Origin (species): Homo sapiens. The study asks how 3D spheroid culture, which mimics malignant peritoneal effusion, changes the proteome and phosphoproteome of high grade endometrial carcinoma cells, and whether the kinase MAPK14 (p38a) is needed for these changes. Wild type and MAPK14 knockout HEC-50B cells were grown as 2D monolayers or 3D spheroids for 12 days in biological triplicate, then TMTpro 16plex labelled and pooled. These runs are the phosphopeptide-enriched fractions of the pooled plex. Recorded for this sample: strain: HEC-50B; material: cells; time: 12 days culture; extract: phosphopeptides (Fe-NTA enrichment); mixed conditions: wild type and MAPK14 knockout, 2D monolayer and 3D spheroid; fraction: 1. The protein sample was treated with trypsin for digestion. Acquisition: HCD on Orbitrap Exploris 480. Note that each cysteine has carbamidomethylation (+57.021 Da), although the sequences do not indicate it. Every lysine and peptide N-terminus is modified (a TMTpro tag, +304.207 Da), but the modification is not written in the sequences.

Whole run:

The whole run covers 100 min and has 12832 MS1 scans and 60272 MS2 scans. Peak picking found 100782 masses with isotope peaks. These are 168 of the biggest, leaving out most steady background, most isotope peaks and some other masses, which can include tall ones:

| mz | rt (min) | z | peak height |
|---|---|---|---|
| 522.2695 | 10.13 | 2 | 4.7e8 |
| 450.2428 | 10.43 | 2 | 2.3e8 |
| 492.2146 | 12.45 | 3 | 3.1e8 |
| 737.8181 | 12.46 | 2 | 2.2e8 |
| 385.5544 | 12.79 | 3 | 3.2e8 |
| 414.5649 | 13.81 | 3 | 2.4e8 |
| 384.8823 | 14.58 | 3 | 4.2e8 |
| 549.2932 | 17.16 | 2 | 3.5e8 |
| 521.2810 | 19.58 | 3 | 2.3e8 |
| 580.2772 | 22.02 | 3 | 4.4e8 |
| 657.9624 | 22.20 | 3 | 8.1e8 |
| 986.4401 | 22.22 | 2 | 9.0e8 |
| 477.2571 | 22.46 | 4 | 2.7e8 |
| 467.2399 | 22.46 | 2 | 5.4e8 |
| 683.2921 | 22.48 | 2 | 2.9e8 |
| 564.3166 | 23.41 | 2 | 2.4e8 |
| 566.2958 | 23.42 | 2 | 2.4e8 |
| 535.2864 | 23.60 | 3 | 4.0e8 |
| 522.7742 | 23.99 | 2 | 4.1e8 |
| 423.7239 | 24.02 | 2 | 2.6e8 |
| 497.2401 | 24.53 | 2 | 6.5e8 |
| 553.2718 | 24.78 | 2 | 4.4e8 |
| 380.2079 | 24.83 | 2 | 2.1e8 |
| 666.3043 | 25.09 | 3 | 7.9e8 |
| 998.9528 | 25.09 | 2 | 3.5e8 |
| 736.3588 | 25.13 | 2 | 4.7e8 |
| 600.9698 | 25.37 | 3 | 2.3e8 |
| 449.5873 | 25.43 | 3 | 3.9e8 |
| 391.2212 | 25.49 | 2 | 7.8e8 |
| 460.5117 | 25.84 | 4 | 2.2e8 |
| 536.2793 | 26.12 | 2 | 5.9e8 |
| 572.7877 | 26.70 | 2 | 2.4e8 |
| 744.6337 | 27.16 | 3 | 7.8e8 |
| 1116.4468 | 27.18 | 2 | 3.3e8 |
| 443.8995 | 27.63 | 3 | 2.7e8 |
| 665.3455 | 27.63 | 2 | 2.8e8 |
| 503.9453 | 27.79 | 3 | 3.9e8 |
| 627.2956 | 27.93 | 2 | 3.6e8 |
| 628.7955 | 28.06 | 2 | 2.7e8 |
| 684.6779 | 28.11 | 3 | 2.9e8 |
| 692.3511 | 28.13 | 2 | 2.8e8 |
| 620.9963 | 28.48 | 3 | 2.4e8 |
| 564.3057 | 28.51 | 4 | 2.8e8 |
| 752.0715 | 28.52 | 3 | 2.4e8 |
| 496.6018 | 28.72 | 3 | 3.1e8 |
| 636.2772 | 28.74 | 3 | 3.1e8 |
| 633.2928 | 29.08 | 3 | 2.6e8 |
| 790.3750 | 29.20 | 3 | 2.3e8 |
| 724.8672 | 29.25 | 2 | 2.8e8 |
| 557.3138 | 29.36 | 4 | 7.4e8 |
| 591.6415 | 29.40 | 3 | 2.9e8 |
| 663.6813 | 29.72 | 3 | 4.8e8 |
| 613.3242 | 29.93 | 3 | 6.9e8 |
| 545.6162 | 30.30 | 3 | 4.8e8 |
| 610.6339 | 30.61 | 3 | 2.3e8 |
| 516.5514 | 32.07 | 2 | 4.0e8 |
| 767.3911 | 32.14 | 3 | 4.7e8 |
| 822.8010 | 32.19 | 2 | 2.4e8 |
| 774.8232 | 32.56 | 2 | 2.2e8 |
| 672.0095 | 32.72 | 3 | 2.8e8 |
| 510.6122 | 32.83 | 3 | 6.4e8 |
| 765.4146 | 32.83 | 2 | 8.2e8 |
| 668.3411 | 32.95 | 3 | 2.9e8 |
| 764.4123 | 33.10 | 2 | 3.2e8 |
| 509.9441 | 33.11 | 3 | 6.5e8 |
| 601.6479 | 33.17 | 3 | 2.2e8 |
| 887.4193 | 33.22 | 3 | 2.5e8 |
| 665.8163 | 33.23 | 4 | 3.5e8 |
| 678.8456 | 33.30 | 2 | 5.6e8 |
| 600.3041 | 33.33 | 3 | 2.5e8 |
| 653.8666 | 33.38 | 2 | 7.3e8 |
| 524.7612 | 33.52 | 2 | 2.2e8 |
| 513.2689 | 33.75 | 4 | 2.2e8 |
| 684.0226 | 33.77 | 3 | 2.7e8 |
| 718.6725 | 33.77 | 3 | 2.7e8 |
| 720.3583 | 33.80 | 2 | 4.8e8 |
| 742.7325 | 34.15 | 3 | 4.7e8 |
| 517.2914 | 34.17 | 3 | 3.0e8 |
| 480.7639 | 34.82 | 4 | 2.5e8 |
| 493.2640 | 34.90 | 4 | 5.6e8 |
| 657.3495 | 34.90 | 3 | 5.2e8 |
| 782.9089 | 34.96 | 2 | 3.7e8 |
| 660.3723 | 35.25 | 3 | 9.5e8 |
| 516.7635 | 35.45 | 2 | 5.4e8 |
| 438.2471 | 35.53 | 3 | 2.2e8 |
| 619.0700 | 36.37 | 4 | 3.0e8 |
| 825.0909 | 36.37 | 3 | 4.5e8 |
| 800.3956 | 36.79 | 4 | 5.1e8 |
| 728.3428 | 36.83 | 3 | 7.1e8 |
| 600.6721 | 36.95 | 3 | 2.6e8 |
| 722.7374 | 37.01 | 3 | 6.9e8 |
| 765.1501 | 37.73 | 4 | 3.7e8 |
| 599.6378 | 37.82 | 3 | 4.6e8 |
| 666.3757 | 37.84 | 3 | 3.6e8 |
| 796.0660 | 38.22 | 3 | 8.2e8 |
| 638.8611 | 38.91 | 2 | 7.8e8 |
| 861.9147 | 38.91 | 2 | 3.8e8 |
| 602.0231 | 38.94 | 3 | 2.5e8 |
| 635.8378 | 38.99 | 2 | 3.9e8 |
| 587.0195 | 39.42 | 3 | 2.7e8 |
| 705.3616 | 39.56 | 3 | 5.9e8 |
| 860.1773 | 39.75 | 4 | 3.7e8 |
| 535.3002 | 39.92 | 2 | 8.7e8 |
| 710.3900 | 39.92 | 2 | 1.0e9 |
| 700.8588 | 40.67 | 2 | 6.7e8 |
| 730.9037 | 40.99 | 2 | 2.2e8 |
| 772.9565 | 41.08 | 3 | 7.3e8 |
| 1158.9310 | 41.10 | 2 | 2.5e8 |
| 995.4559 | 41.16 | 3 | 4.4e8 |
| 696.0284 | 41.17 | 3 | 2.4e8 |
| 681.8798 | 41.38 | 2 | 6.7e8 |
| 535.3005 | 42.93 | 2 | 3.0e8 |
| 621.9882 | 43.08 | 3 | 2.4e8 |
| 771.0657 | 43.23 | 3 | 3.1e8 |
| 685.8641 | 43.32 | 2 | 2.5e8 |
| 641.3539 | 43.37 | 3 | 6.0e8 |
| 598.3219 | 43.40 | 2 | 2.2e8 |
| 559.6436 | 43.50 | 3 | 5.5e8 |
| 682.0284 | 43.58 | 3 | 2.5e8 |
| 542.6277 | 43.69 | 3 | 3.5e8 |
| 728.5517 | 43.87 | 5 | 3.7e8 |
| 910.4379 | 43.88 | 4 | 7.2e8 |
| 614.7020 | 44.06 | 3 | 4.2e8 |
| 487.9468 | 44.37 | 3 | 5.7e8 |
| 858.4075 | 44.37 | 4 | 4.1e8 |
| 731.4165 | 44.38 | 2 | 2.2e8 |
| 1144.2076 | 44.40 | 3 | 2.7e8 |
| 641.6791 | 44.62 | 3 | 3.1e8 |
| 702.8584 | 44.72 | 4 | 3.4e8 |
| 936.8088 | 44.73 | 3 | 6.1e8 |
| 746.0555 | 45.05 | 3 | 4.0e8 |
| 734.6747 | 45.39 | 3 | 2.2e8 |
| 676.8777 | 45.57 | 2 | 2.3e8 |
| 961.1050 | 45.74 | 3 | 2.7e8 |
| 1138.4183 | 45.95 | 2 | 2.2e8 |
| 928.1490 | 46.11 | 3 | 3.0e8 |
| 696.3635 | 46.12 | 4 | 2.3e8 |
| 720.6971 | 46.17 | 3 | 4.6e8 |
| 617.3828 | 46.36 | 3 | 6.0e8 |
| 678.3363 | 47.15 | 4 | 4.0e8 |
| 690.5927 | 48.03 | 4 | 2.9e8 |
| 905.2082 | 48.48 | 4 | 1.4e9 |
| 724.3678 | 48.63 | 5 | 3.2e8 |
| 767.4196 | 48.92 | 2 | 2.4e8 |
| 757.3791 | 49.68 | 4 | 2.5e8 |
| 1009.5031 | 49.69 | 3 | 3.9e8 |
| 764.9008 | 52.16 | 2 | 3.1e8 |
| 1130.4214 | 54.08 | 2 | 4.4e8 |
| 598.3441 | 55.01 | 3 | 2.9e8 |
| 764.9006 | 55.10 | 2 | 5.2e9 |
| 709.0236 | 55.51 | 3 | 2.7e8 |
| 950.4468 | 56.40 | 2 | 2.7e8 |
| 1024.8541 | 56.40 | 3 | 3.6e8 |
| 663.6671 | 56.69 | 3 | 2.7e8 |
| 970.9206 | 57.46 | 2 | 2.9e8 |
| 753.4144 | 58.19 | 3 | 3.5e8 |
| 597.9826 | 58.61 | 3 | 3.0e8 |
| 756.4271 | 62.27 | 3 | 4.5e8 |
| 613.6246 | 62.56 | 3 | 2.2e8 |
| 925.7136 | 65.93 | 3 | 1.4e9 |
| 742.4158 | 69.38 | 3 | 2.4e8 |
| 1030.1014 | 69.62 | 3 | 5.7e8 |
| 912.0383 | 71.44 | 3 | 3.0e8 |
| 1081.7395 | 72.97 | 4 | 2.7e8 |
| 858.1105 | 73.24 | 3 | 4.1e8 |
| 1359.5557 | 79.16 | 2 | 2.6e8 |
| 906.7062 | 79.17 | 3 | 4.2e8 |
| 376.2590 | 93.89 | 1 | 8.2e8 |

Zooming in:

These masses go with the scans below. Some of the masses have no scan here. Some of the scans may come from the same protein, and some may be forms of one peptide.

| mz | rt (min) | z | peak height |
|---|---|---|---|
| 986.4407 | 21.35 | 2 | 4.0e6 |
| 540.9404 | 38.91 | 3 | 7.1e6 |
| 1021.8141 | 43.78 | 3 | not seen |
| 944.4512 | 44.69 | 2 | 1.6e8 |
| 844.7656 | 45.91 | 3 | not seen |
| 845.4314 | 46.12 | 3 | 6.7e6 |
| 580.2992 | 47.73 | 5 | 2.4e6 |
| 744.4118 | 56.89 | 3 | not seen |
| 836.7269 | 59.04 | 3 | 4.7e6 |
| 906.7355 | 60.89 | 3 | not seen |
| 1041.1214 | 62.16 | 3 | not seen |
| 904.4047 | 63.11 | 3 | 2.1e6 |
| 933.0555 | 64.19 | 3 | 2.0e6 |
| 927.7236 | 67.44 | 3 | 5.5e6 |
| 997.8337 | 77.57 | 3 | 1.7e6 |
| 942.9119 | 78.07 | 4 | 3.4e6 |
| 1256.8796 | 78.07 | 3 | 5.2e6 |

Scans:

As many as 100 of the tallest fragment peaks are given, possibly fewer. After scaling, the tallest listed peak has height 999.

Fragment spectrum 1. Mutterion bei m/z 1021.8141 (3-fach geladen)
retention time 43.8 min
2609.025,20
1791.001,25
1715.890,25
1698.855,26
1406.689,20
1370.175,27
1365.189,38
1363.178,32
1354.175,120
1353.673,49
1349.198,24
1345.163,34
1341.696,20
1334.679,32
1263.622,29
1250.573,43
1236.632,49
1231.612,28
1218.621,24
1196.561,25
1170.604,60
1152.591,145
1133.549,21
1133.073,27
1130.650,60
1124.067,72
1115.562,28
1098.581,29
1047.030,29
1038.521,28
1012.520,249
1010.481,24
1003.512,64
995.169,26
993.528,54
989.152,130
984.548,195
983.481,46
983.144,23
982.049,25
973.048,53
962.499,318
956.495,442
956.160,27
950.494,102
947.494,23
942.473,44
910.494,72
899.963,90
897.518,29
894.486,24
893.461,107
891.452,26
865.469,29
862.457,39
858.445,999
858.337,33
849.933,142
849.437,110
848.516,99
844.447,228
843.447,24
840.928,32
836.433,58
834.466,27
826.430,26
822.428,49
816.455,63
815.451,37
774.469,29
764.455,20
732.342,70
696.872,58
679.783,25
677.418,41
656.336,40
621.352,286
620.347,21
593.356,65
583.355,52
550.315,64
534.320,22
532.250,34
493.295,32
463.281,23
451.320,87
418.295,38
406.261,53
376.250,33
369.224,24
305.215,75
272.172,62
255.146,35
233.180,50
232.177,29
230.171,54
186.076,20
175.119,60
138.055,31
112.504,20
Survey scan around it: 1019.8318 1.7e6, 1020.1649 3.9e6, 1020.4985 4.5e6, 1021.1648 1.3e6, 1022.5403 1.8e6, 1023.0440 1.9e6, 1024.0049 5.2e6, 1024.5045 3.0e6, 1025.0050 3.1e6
Fragment ions:
m/z 175.119: y1
m/z 272.172: y2
m/z 583.355: y5
m/z 897.518: y9
m/z 984.548: y10
m/z 1236.632: y12
m/z 696.872: y13++
m/z 1715.890: y16
m/z 858.445: y16++
m/z 406.261: b1
m/z 493.295: b2
m/z 550.315: b3
m/z 621.352: b4
m/z 255.146: y2-NH3
m/z 1218.621: y12-H2O
m/z 1698.855: y16-NH3
m/z 849.437: y16-H2O++
m/z 849.933: y16-NH3++
m/z 899.963: y17-H3PO4++
m/z 1012.520: y19-H3PO4++
m/z 844.447: b7-H3PO4
m/z 1250.573: b10-H3PO4
m/z 593.356: a4
m/z 989.152: precursor-H3PO4+++
m/z 732.342: int. PPERHD
m/z 305.215: tag ion
Peptide matches:
1. TSGAPGS(ph)PQT(ph)PPERHDSGGSLPLTPR [confident, 99%]

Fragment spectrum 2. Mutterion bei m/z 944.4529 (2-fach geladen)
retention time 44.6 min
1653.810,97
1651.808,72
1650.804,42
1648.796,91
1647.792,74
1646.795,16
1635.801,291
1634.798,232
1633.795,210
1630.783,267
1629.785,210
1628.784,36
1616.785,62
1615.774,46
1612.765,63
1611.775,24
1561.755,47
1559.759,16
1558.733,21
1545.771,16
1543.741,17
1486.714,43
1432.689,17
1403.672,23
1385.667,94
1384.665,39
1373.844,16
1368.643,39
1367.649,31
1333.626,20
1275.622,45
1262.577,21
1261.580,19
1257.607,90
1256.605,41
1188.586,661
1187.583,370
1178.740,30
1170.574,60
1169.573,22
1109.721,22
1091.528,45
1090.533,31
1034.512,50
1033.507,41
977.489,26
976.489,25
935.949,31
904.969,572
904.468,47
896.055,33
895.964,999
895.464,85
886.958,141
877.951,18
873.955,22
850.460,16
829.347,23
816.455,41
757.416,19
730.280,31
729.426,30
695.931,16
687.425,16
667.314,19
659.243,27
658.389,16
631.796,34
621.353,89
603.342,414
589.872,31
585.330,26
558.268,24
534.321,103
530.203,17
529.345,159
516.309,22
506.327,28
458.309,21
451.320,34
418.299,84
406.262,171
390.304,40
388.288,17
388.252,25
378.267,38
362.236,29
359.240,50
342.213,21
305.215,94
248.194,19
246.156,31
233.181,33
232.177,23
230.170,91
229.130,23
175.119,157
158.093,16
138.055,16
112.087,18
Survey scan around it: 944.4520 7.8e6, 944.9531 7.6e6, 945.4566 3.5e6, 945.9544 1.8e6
Fragment ions:
m/z 175.119: y1
m/z 246.156: y2
m/z 359.240: y3
m/z 458.309: y4
m/z 529.345: y5
m/z 658.389: y6
m/z 729.426: y7
m/z 816.455: y8
m/z 976.489: y9
m/z 1033.507: y10
m/z 1090.533: y11
m/z 1187.583: y12
m/z 406.262: b1
m/z 534.321: b2
m/z 158.093: y1-NH3
m/z 229.130: y2-NH3
m/z 342.213: y3-NH3
m/z 1169.573: y12-H2O
m/z 1256.605: y13-H3PO4
m/z 1384.665: y14-H3PO4
m/z 516.309: b2-H2O
m/z 603.342: b3-H3PO4
m/z 757.416: b5-H3PO4
m/z 1261.580: b10-H3PO4
m/z 378.267: a1
m/z 506.327: a2
m/z 895.464: precursor-H3PO4++
m/z 530.203: int. PGGCSA
m/z 112.087: imm. R-NH3
m/z 305.215: tag ion
m/z 977.489: y9 isotope
m/z 1034.512: y10 isotope
m/z 1262.577: b10-H3PO4 isotope
Peptide matches:
1. TQS(ph)PGGCSAEAVLAR [confident, 99%]

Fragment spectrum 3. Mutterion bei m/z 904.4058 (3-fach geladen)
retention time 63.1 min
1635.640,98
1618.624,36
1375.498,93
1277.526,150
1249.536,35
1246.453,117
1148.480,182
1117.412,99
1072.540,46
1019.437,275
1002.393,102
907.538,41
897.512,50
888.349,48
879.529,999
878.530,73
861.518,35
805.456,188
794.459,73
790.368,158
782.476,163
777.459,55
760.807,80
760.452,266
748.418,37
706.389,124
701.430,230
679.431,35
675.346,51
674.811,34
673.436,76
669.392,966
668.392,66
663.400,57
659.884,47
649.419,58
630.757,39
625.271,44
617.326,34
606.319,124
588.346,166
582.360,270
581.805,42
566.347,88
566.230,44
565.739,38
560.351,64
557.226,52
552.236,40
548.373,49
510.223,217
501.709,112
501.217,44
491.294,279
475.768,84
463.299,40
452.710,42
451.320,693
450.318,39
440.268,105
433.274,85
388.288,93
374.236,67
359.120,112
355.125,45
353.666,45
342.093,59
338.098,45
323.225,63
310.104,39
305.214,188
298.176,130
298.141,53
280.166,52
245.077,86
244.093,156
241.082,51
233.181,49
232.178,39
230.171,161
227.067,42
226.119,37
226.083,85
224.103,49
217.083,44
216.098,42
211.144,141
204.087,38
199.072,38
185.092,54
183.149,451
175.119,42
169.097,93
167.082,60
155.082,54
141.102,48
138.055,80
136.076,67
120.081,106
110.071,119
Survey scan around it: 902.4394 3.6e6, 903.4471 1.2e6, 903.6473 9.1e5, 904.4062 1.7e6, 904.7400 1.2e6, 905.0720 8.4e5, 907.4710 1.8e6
Fragment ions:
m/z 451.320: y1
m/z 582.360: y2
m/z 669.392: y3
m/z 782.476: y4
m/z 879.529: y5
m/z 440.268: y5++
m/z 491.294: b1
m/z 606.319: b2
m/z 888.349: b4
m/z 1002.393: b5
m/z 1117.412: b6
m/z 1246.453: b7
m/z 1375.498: b8
m/z 861.518: y5-H2O
m/z 675.346: b3-H3PO4
m/z 790.368: b4-H3PO4
m/z 1019.437: b6-H3PO4
m/z 1148.480: b7-H3PO4
m/z 1277.526: b8-H3PO4
m/z 1635.640: b11-H3PO4
m/z 463.299: a1
m/z 183.149: int. PI-CO
m/z 211.144: int. PI
m/z 216.098: int. EN-CO
m/z 217.083: int. DE-CO
m/z 226.083: int. EN-H2O
m/z 227.067: int. DE-H2O
m/z 244.093: int. EN
m/z 245.077: int. DE
m/z 280.166: int. PIS-H2O
m/z 298.176: int. PIS
m/z 359.120: int. NDE
m/z 305.214: tag ion
Peptide matches:
1. WDS(ph)DNDEENEDVPISMK [confident, 99%]

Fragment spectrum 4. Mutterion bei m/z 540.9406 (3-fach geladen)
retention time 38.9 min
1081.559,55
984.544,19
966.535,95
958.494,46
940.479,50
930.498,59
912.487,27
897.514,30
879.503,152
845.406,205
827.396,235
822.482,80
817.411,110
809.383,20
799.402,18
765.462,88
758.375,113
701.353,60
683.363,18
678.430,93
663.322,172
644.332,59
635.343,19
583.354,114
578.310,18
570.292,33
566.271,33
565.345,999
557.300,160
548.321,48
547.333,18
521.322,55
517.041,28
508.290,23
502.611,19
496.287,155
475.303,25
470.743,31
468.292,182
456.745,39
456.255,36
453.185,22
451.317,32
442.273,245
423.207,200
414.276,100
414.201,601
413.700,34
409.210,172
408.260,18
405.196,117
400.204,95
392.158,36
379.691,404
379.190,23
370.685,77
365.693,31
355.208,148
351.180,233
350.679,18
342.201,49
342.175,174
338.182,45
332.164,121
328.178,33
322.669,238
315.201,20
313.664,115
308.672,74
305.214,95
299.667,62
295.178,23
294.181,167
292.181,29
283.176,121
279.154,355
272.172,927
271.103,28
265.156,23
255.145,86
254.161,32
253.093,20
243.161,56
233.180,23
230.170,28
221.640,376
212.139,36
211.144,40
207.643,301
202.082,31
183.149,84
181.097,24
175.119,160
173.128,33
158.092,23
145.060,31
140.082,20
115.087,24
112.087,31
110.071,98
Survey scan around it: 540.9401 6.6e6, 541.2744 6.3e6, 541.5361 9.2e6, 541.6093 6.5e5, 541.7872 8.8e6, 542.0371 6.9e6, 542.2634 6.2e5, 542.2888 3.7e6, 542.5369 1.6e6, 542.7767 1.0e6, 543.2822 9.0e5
Fragment ions:
m/z 175.119: y1
m/z 272.172: y2
m/z 453.185: y3
m/z 566.271: y4
m/z 663.322: y5
m/z 332.164: y5++
m/z 442.273: b1
m/z 221.640: b1++
m/z 557.300: b2
m/z 279.154: b2++
m/z 644.332: b3
m/z 322.669: b3++
m/z 701.353: b4
m/z 351.180: b4++
m/z 758.375: b5
m/z 379.691: b5++
m/z 845.406: b6
m/z 423.207: b6++
m/z 958.494: b7
m/z 158.092: y1-NH3
m/z 254.161: y2-H2O
m/z 255.145: y2-NH3
m/z 355.208: y3-H3PO4
m/z 468.292: y4-H3PO4
m/z 565.345: y5-H3PO4
m/z 283.176: y5-H3PO4++
m/z 678.430: y6-H3PO4
m/z 765.462: y7-H3PO4
m/z 822.482: y8-H3PO4
m/z 879.503: y9-H3PO4
m/z 966.535: y10-H3PO4
m/z 1081.559: y11-H3PO4
m/z 313.664: b3-H2O++
m/z 342.175: b4-H2O++
m/z 370.685: b5-H2O++
m/z 827.396: b6-H2O
m/z 414.201: b6-H2O++
m/z 940.479: b7-H2O
m/z 470.743: b7-H2O++
m/z 414.276: a1
m/z 817.411: a6
m/z 930.498: a7
m/z 145.060: int. SG
m/z 183.149: int. LP-CO
m/z 202.082: int. SGG
m/z 211.144: int. LP
m/z 392.158: int. PLT(ph)
m/z 110.071: imm. H
m/z 112.087: imm. R-NH3
m/z 305.214: tag ion
Peptide matches:
1. HDSGGSLPLT(ph)PR [confident, 99%]

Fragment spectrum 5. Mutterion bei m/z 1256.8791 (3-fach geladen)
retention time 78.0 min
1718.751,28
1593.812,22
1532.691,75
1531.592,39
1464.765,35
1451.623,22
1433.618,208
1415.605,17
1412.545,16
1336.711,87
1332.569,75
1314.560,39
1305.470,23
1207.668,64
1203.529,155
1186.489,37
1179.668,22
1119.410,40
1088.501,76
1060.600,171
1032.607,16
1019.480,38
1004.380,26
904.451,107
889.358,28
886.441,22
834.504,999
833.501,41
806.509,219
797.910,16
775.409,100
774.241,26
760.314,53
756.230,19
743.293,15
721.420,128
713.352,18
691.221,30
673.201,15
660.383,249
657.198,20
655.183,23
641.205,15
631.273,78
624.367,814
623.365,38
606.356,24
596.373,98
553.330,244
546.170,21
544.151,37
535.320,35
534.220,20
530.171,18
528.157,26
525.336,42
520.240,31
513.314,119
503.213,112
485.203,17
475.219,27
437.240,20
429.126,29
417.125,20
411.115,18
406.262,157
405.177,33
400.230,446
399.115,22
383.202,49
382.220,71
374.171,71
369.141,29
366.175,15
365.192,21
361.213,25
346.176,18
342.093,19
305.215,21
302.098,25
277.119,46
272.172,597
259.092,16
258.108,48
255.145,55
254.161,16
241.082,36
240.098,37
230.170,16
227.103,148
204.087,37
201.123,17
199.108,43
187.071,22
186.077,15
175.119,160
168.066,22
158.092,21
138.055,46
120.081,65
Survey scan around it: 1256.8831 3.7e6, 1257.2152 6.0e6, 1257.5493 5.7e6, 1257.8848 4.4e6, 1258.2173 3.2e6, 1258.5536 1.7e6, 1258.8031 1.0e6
Fragment ions:
m/z 175.119: y1
m/z 272.172: y2
m/z 400.230: y3
m/z 513.314: y4
m/z 660.383: y5
m/z 775.409: y6
m/z 904.451: y7
m/z 1019.480: y8
m/z 1531.592: y12
m/z 406.262: b1
m/z 553.330: b2
m/z 624.367: b3
m/z 721.420: b4
m/z 834.504: b5
m/z 1060.600: b7
m/z 1207.668: b8
m/z 1336.711: b9
m/z 1464.765: b10
m/z 1593.812: b11
m/z 158.092: y1-NH3
m/z 254.161: y2-H2O
m/z 255.145: y2-NH3
m/z 382.220: y3-H2O
m/z 383.202: y3-NH3
m/z 886.441: y7-H2O
m/z 1088.501: y9-H3PO4
m/z 1203.529: y10-H3PO4
m/z 1332.569: y11-H3PO4
m/z 1412.545: y11-H2O
m/z 1433.618: y12-H3PO4
m/z 1532.691: y13-H3PO4
m/z 1718.751: y15-H3PO4
m/z 535.320: b2-H2O
m/z 606.356: b3-H2O
m/z 525.336: a2
m/z 596.373: a3
m/z 806.509: a5
m/z 1032.607: a7
m/z 1179.668: a8
m/z 187.071: int. GE
m/z 199.108: int. PE-CO
m/z 201.123: int. VT
m/z 227.103: int. PE
m/z 240.098: int. EQ-H2O
m/z 241.082: int. EE-H2O
m/z 258.108: int. EQ
m/z 259.092: int. EE
m/z 277.119: int. EF
m/z 302.098: int. DGE
m/z 374.171: int. PEF
m/z 405.177: int. FEQ
m/z 417.125: int. EDDG
m/z 437.240: int. PLPE
m/z 503.213: int. PEFE
m/z 534.220: int. EFEQ
m/z 631.273: int. PEFEQ
m/z 713.352: int. PLPEFE
m/z 760.314: int. PEFEQE
m/z 120.081: imm. F
m/z 305.215: tag ion
Peptide matches:
1. TFAPLPEFEQEEDDGEVTEDS(ph)DEDFIQPR [confident, 99%]

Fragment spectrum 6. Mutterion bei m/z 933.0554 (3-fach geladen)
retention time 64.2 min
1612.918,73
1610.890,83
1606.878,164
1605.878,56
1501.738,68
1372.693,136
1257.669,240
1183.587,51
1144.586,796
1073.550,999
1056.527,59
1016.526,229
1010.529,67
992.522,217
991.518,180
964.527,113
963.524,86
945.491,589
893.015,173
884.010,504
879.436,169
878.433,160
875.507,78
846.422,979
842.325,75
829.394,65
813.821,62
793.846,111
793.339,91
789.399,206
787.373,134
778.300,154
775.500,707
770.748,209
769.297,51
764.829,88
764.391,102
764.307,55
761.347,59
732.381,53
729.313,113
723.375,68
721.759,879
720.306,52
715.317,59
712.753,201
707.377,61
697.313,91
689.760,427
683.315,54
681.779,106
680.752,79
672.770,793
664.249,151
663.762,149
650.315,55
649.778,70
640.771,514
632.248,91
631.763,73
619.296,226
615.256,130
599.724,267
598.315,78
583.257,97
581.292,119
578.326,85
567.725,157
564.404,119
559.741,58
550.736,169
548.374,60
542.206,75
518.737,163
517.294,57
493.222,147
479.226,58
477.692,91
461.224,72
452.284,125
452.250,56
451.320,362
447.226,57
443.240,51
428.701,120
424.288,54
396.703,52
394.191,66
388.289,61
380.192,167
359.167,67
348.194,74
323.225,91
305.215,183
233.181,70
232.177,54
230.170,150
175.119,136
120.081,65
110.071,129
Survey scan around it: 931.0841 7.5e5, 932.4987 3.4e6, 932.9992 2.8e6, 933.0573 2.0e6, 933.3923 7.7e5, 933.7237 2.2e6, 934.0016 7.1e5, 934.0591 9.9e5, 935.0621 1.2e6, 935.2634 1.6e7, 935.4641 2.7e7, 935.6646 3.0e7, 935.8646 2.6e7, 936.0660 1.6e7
Fragment ions:
m/z 175.119: y1
m/z 619.296: y5
m/z 732.381: y6
m/z 789.399: y7
m/z 846.422: y8
m/z 945.491: y9
m/z 1016.526: y10
m/z 1073.550: y11
m/z 1144.586: y12
m/z 1257.669: y13
m/z 1372.693: y14
m/z 1501.738: y15
m/z 452.250: b1
m/z 581.292: b2
m/z 770.748: b9++
m/z 359.167: y3-NH3
m/z 829.394: y8-NH3
m/z 1056.527: y11-NH3
m/z 517.294: b2-CH4SO
m/z 650.315: b3-H3PO4
m/z 787.373: b4-H3PO4
m/z 394.191: b4-H3PO4++
m/z 477.692: b5-H3PO4++
m/z 542.206: b6-H3PO4++
m/z 599.724: b7-H3PO4++
m/z 664.249: b8-H3PO4++
m/z 721.759: b9-H3PO4++
m/z 778.300: b10-H3PO4++
m/z 813.821: b11-H3PO4++
m/z 842.325: b12-H3PO4++
m/z 110.071: imm. H
m/z 305.215: tag ion
Peptide matches:
1. M(ox)ES(ph)HS(ph)EDEDLAGAVGGLGWNSR [confident, 99%]

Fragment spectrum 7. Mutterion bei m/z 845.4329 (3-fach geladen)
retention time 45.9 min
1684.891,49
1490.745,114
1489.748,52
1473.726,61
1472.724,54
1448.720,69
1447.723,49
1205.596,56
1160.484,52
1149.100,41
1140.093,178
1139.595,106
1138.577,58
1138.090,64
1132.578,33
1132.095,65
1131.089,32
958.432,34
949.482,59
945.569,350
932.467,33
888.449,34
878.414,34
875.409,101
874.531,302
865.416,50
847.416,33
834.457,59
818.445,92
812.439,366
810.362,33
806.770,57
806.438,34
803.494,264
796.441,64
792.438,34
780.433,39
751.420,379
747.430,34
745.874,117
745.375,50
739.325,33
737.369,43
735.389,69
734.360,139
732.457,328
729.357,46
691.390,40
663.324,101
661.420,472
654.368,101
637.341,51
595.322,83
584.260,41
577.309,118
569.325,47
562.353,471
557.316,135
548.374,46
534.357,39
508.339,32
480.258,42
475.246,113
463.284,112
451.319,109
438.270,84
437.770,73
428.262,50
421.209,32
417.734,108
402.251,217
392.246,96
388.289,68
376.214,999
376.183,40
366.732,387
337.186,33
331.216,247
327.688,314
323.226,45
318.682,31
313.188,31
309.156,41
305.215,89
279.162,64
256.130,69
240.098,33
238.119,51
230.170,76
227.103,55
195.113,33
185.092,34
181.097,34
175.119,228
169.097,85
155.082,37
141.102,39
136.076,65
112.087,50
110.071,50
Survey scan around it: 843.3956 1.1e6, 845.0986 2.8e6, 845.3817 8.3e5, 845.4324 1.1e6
Fragment ions:
m/z 175.119: y1
m/z 557.316: y4
m/z 279.162: y4++
m/z 654.368: y5
m/z 327.688: y5++
m/z 751.420: y6
m/z 376.214: y6++
m/z 392.246: b1
m/z 463.284: b2
m/z 562.353: b3
m/z 661.420: b4
m/z 732.457: b5
m/z 803.494: b6
m/z 874.531: b7
m/z 945.569: b8
m/z 637.341: y5-NH3
m/z 318.682: y5-H2O++
m/z 834.457: y7-H3PO4
m/z 417.734: y7-H3PO4++
m/z 949.482: y8-H3PO4
m/z 475.246: y8-H3PO4++
m/z 1489.748: y14-H3PO4
m/z 745.375: y14-H3PO4++
m/z 534.357: a3
m/z 141.102: int. AP-CO
m/z 169.097: int. AP
m/z 195.113: int. PP
m/z 227.103: int. PE
m/z 238.119: int. PAS-H2O
m/z 256.130: int. PAS
m/z 313.188: int. VAAA
m/z 421.209: int. PPPE
m/z 480.258: int. PPER
m/z 577.309: int. PPPER
m/z 112.087: imm. R-NH3
m/z 305.215: tag ion
m/z 745.874: y14-H3PO4++ isotope
m/z 1490.745: y14-H3PO4 isotope
Peptide matches:
1. SAVVAAAAPASVADDT(ph)PPPERR picked at isotope +2 [confident, 99%]

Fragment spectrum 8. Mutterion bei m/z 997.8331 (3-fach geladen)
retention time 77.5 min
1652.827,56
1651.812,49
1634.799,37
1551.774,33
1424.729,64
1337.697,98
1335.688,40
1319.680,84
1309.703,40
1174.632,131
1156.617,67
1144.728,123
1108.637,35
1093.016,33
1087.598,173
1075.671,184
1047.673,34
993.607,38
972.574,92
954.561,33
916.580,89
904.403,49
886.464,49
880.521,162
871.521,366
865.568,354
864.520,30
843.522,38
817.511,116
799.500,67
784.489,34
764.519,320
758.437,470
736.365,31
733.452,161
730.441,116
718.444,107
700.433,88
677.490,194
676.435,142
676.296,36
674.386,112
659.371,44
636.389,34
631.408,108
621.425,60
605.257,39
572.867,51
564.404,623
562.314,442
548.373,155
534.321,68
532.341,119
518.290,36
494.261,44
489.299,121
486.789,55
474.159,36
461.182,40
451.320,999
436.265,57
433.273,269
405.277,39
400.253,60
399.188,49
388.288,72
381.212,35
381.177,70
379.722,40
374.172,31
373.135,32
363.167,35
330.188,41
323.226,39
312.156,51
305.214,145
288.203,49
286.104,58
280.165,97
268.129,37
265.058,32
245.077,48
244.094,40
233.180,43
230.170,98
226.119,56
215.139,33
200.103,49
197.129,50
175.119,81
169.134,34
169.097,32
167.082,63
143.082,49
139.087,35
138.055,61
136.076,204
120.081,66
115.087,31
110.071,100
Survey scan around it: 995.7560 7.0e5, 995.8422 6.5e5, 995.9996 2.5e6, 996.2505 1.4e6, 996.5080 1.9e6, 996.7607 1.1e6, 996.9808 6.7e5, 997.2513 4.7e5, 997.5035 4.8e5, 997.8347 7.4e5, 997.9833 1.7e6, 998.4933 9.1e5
Fragment ions:
m/z 451.320: y1
m/z 564.404: y2
m/z 677.490: y3
m/z 764.519: y4
m/z 865.568: y5
m/z 433.273: b1
m/z 562.314: b2
m/z 659.371: b3
m/z 758.437: b4
m/z 871.521: b5
m/z 972.574: b6
m/z 1087.598: b7
m/z 1174.632: b8
m/z 1337.697: b9
m/z 1424.729: b10
m/z 1047.673: y7-H3PO4
m/z 1144.728: y8-H3PO4
m/z 572.867: y8-H3PO4++
m/z 954.561: b6-H2O
m/z 1156.617: b8-H2O
m/z 1319.680: b9-H2O
m/z 1651.812: b13-H3PO4
m/z 405.277: a1
m/z 534.321: a2
m/z 730.441: a4
m/z 843.522: a5
m/z 1309.703: a9
m/z 169.134: int. PV-CO
m/z 197.129: int. PV
m/z 215.139: int. IT
m/z 265.058: int. PS(ph)
m/z 136.076: imm. Y
m/z 305.214: tag ion
m/z 1652.827: b13-H3PO4 isotope
Peptide matches:
1. QEPVITDSYSGST(ph)PS(ph)ITSLIK [leaning, 65%]
2. QEPVITDSYSGS(ph)TPS(ph)ITSLIK [doubtful, 30%]

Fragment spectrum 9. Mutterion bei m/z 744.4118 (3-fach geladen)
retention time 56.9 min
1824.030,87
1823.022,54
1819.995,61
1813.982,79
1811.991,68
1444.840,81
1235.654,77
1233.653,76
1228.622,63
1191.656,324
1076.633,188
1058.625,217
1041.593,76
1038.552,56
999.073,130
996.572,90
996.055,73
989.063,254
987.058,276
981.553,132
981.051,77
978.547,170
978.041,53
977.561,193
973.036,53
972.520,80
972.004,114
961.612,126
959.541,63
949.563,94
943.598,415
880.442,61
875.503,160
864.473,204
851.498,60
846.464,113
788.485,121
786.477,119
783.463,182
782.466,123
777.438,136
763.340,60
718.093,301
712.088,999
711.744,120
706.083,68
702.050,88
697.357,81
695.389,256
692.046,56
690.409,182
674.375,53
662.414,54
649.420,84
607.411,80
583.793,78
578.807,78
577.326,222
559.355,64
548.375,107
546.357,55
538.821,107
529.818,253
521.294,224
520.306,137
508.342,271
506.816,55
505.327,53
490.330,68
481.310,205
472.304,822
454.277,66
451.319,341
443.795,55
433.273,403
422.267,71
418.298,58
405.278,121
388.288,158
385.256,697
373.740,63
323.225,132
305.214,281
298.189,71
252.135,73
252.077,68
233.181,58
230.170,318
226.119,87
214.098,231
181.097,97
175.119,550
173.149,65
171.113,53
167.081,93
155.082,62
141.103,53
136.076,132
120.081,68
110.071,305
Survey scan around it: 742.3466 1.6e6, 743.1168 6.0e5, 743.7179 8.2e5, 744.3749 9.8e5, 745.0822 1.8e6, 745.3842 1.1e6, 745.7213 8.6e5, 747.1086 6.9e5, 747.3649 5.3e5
Fragment ions:
m/z 175.119: y1
m/z 385.256: y3
m/z 521.294: y6++
m/z 433.273: b1
m/z 520.306: b2
m/z 577.326: b3
m/z 690.409: b4
m/z 777.438: b5
m/z 864.473: b6
m/z 977.561: b7
m/z 1076.633: b8
m/z 972.520: b13++
m/z 454.277: y4-H3PO4
m/z 443.795: y5-H3PO4++
m/z 943.598: y6-H3PO4
m/z 472.304: y6-H3PO4++
m/z 846.464: b6-H2O
m/z 959.541: b7-H2O
m/z 1058.625: b8-H2O
m/z 405.278: a1
m/z 662.414: a4
m/z 949.563: a7
m/z 697.357: int. KS(ph)P
m/z 305.214: tag ion
Peptide matches:
1. QSGLSSLVNGKS(ph)PIR [fairly confident, 90%]

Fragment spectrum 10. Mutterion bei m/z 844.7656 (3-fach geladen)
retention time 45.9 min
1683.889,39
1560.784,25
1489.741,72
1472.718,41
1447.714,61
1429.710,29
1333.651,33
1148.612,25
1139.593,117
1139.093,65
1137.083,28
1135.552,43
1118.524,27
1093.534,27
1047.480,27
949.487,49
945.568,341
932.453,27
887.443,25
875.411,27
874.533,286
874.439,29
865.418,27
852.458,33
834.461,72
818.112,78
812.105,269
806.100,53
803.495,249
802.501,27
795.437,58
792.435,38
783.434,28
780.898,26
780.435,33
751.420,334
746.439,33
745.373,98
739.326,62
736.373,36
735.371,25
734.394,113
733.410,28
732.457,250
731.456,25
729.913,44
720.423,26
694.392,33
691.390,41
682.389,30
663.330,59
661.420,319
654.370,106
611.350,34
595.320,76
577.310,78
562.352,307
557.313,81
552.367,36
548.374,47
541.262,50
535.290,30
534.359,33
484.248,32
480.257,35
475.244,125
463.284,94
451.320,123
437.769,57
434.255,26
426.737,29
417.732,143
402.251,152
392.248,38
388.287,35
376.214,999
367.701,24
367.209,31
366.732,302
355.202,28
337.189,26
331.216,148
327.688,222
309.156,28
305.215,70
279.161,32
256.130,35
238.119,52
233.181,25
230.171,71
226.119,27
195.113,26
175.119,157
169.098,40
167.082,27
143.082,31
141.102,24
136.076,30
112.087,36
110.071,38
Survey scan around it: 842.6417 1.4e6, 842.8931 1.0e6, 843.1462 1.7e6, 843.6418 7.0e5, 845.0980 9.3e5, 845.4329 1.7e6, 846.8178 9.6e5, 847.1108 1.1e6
Fragment ions:
m/z 175.119: y1
m/z 557.313: y4
m/z 279.161: y4++
m/z 654.370: y5
m/z 327.688: y5++
m/z 751.420: y6
m/z 376.214: y6++
m/z 392.248: b1
m/z 463.284: b2
m/z 562.352: b3
m/z 661.420: b4
m/z 732.457: b5
m/z 803.495: b6
m/z 874.533: b7
m/z 945.568: b8
m/z 733.410: y6-H2O
m/z 734.394: y6-NH3
m/z 367.209: y6-H2O++
m/z 367.701: y6-NH3++
m/z 834.461: y7-H3PO4
m/z 417.732: y7-H3PO4++
m/z 949.487: y8-H3PO4
m/z 475.244: y8-H3PO4++
m/z 1135.552: y10-H3PO4
m/z 1489.741: y14-H3PO4
m/z 745.373: y14-H3PO4++
m/z 1560.784: y15-H3PO4
m/z 780.898: y15-H3PO4++
m/z 887.443: y18-H3PO4++
m/z 1683.889: b16-H3PO4
m/z 534.359: a3
m/z 812.105: precursor-H3PO4+++
m/z 141.102: int. AP-CO
m/z 143.082: int. AA
m/z 169.098: int. AP
m/z 195.113: int. PP
m/z 238.119: int. PAS-H2O
m/z 256.130: int. PAS
m/z 480.257: int. PPER
m/z 541.262: int. PASVAD
m/z 577.310: int. PPPER
m/z 112.087: imm. R-NH3
m/z 305.215: tag ion
Peptide matches:
1. SAVVAAAAPASVADDT(ph)PPPERR [confident, 99%]

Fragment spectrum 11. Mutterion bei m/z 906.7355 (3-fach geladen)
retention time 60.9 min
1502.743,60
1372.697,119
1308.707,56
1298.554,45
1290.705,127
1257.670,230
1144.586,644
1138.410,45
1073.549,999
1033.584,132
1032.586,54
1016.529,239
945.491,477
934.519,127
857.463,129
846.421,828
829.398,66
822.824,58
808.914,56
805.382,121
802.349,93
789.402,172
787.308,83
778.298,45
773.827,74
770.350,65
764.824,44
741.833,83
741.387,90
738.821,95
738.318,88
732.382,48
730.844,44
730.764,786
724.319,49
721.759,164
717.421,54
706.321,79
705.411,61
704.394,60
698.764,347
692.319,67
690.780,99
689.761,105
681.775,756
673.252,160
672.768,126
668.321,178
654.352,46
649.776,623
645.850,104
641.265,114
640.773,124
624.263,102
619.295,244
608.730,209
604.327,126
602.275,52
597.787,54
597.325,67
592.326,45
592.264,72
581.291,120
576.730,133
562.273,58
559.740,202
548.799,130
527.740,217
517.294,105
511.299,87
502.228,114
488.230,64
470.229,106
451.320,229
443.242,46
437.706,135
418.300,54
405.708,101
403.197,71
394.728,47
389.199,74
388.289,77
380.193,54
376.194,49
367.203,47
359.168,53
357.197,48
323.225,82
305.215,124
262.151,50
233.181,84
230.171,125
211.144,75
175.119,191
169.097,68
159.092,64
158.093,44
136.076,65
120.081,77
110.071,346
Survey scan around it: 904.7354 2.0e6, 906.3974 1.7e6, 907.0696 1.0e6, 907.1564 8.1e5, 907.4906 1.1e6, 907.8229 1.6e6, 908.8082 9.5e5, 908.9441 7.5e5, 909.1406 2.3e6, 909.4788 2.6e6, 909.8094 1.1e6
Fragment ions:
m/z 175.119: y1
m/z 262.151: y2
m/z 376.194: y3
m/z 562.273: y4
m/z 619.295: y5
m/z 732.382: y6
m/z 789.402: y7
m/z 846.421: y8
m/z 945.491: y9
m/z 1016.529: y10
m/z 1073.549: y11
m/z 1144.586: y12
m/z 1257.670: y13
m/z 1372.697: y14
m/z 581.291: b2
m/z 668.321: b3
m/z 805.382: b4
m/z 403.197: b4++
m/z 608.730: b7++
m/z 673.252: b8++
m/z 730.764: b9++
m/z 787.308: b10++
m/z 822.824: b11++
m/z 158.093: y1-NH3
m/z 359.168: y3-NH3
m/z 602.275: y5-NH3
m/z 829.398: y8-NH3
m/z 517.294: b2-CH4SO
m/z 604.327: b3-CH4SO
m/z 741.387: b4-CH4SO
m/z 437.706: b5-H3PO4++
m/z 502.228: b6-H3PO4++
m/z 559.740: b7-H3PO4++
m/z 624.263: b8-H3PO4++
m/z 681.775: b9-H3PO4++
m/z 721.759: b9-H2O++
m/z 738.318: b10-H3PO4++
m/z 778.298: b10-H2O++
m/z 802.349: b12-H3PO4++
m/z 110.071: imm. H
m/z 159.092: imm. W
m/z 305.215: tag ion
m/z 738.821: b10-H3PO4++ isotope
Peptide matches:
1. M(ox)ESHS(ph)EDEDLAGAVGGLGWNSR picked at isotope +1 [confident, 99%]

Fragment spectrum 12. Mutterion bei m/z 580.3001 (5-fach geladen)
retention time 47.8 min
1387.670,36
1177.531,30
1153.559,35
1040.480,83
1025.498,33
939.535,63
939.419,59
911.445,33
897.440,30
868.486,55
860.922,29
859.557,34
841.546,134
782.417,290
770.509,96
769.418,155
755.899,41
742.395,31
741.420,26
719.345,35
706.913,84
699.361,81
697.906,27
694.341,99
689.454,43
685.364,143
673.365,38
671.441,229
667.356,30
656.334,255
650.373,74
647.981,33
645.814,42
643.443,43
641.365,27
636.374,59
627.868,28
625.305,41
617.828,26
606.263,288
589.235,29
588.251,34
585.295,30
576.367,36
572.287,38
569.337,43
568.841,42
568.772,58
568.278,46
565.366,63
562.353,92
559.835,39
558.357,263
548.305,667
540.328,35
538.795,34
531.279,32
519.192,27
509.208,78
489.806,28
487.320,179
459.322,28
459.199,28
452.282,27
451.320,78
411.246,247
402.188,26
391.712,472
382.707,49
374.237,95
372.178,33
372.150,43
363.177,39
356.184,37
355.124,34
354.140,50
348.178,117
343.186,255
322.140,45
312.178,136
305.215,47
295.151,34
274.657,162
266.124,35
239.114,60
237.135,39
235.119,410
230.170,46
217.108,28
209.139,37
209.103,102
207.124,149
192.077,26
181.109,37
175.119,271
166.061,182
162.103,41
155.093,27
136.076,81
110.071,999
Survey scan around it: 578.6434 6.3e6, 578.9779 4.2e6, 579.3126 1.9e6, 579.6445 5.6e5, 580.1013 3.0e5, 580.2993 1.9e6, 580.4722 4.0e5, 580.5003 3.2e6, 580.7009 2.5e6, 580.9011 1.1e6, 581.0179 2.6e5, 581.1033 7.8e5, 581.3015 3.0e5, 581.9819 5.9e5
Fragment ions:
m/z 175.119: y1
m/z 312.178: y2
m/z 411.246: y3
m/z 548.305: y4
m/z 274.657: y4++
m/z 685.364: y5
m/z 343.186: y5++
m/z 782.417: y6
m/z 391.712: y6++
m/z 897.440: y7
m/z 1025.498: y8
m/z 1153.559: y9
m/z 645.814: y10++
m/z 1387.670: y11
m/z 694.341: y11++
m/z 860.922: y14++
m/z 911.445: y15++
m/z 585.295: b2
m/z 656.334: b3
m/z 769.418: b4
m/z 868.486: b5
m/z 538.795: b7++
m/z 617.828: b9++
m/z 699.361: b10++
m/z 755.899: b11++
m/z 295.151: y2-NH3
m/z 531.279: y4-NH3
m/z 568.278: y9-H2O++
m/z 568.772: y9-NH3++
m/z 487.320: b2-H3PO4
m/z 558.357: b3-H3PO4
m/z 671.441: b4-H3PO4
m/z 770.509: b5-H3PO4
m/z 841.546: b6-H3PO4
m/z 489.806: b7-H3PO4++
m/z 540.328: b8-H3PO4++
m/z 568.841: b9-H3PO4++
m/z 650.373: b10-H3PO4++
m/z 706.913: b11-H3PO4++
m/z 741.420: a4
m/z 181.109: int. AH-CO
m/z 207.124: int. PH-CO
m/z 209.103: int. AH
m/z 209.139: int. HV-CO
m/z 235.119: int. PH
m/z 237.135: int. HV
m/z 239.114: int. HT
m/z 266.124: int. HQ
m/z 322.140: int. TGY
m/z 363.177: int. PHQ
m/z 372.150: int. QQD
m/z 372.178: int. PHH
m/z 459.199: int. HTGY
m/z 509.208: int. HQQD
m/z 606.263: int. PHQQD
m/z 110.071: imm. H
m/z 136.076: imm. Y
m/z 305.215: tag ion
m/z 569.337: b9-H3PO4++ isotope
Peptide matches:
1. S(ph)LALVAHTGYLPHQQDPHHVHR [confident, 99%]

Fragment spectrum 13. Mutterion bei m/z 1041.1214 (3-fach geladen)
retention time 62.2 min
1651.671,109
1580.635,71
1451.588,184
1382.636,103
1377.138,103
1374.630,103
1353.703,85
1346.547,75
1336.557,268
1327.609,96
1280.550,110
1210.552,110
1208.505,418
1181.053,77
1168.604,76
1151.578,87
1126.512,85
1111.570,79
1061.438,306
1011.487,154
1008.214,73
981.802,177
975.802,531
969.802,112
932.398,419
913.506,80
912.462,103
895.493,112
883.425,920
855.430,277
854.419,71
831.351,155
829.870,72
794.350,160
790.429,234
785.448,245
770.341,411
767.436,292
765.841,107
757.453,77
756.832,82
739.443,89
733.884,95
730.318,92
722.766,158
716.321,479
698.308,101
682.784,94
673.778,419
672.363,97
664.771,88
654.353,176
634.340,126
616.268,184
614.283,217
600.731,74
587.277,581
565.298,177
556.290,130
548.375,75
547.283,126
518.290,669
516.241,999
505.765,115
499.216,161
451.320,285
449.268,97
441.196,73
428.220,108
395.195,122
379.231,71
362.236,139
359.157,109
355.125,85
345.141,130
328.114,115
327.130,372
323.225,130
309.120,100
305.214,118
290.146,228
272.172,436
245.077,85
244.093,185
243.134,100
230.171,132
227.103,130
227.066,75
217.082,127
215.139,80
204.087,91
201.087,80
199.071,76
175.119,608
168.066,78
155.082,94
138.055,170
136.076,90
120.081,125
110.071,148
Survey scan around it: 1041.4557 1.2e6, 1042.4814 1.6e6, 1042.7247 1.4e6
Fragment ions:
m/z 175.119: y1
m/z 272.172: y2
m/z 565.298: b2
m/z 395.195: b4++
m/z 600.731: b7++
m/z 722.766: b9++
m/z 1111.570: y10-H3PO4
m/z 556.290: y10-H3PO4++
m/z 1168.604: y11-H3PO4
m/z 634.340: y12-H3PO4++
m/z 733.884: y15-H3PO4++
m/z 790.429: y16-H3PO4++
m/z 912.462: y18-H3PO4++
m/z 547.283: b2-H2O
m/z 616.268: b8-H3PO4++
m/z 1346.547: b9-H3PO4
m/z 673.778: b9-H3PO4++
m/z 730.318: b10-H3PO4++
m/z 765.841: b11-H3PO4++
m/z 794.350: b12-H3PO4++
m/z 829.870: b13-H3PO4++
m/z 110.071: imm. H
m/z 305.214: tag ion
Peptide matches:
1. MESHS(ph)EDEDLAGAVGGLGWNSRS(ph)PR [leaning, 65%]
2. MES(ph)HSEDEDLAGAVGGLGWNSRS(ph)PR [doubtful, 25%]
3. MESHS(ph)EDEDLAGAVGGLGWNS(ph)RSPR [doubtful, 10%]
Likely also present: GSS(ph)PGIQDTLEAEDGAFETDEAPEDR [z=3] - y2 290.146, b2 449.268, y4 516.241, y5 587.277, y6 716.321, b5 770.341, y7 831.351, b6 883.425, y8 932.398, b7 1011.487, y9 1061.438, b8 1126.512, y10 1208.505, y12 1336.557, y13 1451.588, y14 1580.635, y15 1651.671

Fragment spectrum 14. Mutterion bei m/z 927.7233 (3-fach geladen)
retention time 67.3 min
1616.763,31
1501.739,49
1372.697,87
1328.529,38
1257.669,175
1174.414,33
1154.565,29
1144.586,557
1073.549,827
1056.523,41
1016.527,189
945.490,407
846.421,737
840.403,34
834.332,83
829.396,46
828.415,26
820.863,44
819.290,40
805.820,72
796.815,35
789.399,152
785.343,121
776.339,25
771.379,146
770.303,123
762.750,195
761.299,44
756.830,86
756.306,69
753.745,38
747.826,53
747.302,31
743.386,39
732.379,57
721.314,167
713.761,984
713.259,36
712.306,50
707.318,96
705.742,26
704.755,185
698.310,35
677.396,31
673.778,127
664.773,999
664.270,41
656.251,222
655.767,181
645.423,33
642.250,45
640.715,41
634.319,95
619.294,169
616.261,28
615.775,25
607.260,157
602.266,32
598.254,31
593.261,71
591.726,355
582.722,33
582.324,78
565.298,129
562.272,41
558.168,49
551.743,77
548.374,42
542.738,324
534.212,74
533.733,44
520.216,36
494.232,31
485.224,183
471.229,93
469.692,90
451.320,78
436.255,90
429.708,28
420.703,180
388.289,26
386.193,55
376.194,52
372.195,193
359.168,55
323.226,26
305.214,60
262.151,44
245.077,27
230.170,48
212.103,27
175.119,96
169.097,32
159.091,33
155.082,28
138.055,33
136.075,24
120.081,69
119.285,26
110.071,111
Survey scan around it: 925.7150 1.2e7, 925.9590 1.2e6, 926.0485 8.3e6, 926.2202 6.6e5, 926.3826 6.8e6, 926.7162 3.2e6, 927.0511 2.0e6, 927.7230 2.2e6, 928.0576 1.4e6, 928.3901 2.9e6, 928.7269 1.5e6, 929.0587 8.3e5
Compared with scan 6, the neutral mass is about 16.00 Da lighter. The peaks in common include that scan's y8, y9, y10, y11, y12, y13, y14 and y15. Moved by the same mass, divided by the ion's charge: scan 6's b1 to 436.255, b2 to 565.298, b9++ to 762.750.
Fragment ions:
m/z 175.119: y1
m/z 262.151: y2
m/z 376.194: y3
m/z 562.272: y4
m/z 619.294: y5
m/z 732.379: y6
m/z 789.399: y7
m/z 846.421: y8
m/z 945.490: y9
m/z 1016.527: y10
m/z 1073.549: y11
m/z 1144.586: y12
m/z 1257.669: y13
m/z 1372.697: y14
m/z 1501.739: y15
m/z 1616.763: y16
m/z 436.255: b1
m/z 565.298: b2
m/z 640.715: b7++
m/z 762.750: b9++
m/z 819.290: b10++
m/z 359.168: y3-NH3
m/z 602.266: y5-NH3
m/z 828.415: y8-H2O
m/z 829.396: y8-NH3
m/z 1056.523: y11-NH3
m/z 634.319: b3-H3PO4
m/z 771.379: b4-H3PO4
m/z 386.193: b4-H3PO4++
m/z 469.692: b5-H3PO4++
m/z 534.212: b6-H3PO4++
m/z 591.726: b7-H3PO4++
m/z 656.251: b8-H3PO4++
m/z 713.761: b9-H3PO4++
m/z 753.745: b9-H2O++
m/z 770.303: b10-H3PO4++
m/z 805.820: b11-H3PO4++
m/z 834.332: b12-H3PO4++
m/z 245.077: int. ED
m/z 110.071: imm. H
m/z 159.091: imm. W
m/z 305.214: tag ion
Peptide matches:
1. MES(ph)HS(ph)EDEDLAGAVGGLGWNSR [confident, 99%]

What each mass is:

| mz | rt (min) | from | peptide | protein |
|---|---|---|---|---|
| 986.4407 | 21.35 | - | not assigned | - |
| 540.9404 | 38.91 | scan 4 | HDSGGSLPLT(ph)PR | HEXIM2 |
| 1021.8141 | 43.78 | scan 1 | TSGAPGS(ph)PQT(ph)PPERHDSGGSLPLTPR | HEXIM2 |
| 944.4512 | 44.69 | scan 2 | TQS(ph)PGGCSAEAVLAR | HEXIM2 |
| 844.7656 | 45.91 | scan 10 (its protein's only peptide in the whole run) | SAVVAAAAPASVADDT(ph)PPPERR | CXXC5 (rests on one peptide) |
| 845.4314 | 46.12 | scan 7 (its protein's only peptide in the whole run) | SAVVAAAAPASVADDT(ph)PPPERR picked at isotope +2 | CXXC5 (rests on one peptide) |
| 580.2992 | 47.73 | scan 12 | S(ph)LALVAHTGYLPHQQDPHHVHR | DMXL1 |
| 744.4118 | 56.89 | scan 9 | QSGLSSLVNGKS(ph)PIR | TRIM33 |
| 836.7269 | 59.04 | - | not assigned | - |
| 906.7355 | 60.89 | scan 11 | M(ox)ESHS(ph)EDEDLAGAVGGLGWNSR picked at isotope +1 | HEXIM2 |
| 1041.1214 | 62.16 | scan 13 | MESHS(ph)EDEDLAGAVGGLGWNSRS(ph)PR (site uncertain) | HEXIM2 |
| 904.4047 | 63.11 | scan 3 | WDS(ph)DNDEENEDVPISMK | DMXL1 |
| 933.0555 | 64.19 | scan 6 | M(ox)ES(ph)HS(ph)EDEDLAGAVGGLGWNSR | HEXIM2 |
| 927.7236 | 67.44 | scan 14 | MES(ph)HS(ph)EDEDLAGAVGGLGWNSR | HEXIM2 |
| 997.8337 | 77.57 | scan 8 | QEPVITDSYSGST(ph)PS(ph)ITSLIK (site uncertain) | DMXL1 |
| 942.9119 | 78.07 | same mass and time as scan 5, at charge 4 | TFAPLPEFEQEEDDGEVTEDS(ph)DEDFIQPR | TRIM33 |
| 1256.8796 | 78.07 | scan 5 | TFAPLPEFEQEEDDGEVTEDS(ph)DEDFIQPR | TRIM33 |

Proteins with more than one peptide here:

- Scans 1, 2, 4, 6, 11, 13 and 14: 5 peptides of Protein HEXIM2 (HEXIM2, Q96MH2). These scans cover residues 23-88 of its 286 residues.
- Scans 3, 8 and 12: 3 peptides of DmX-like protein 1 (DMXL1, Q9Y485). These scans cover residues 324-345, 1247-1267 and 1968-1984 of its 3027 residues.
- Scans 5 and 9: 2 peptides of E3 ubiquitin-protein ligase TRIM33 (TRIM33, Q9UPN9). These scans cover residues 851-865 and 1085-1113 of its 1127 residues.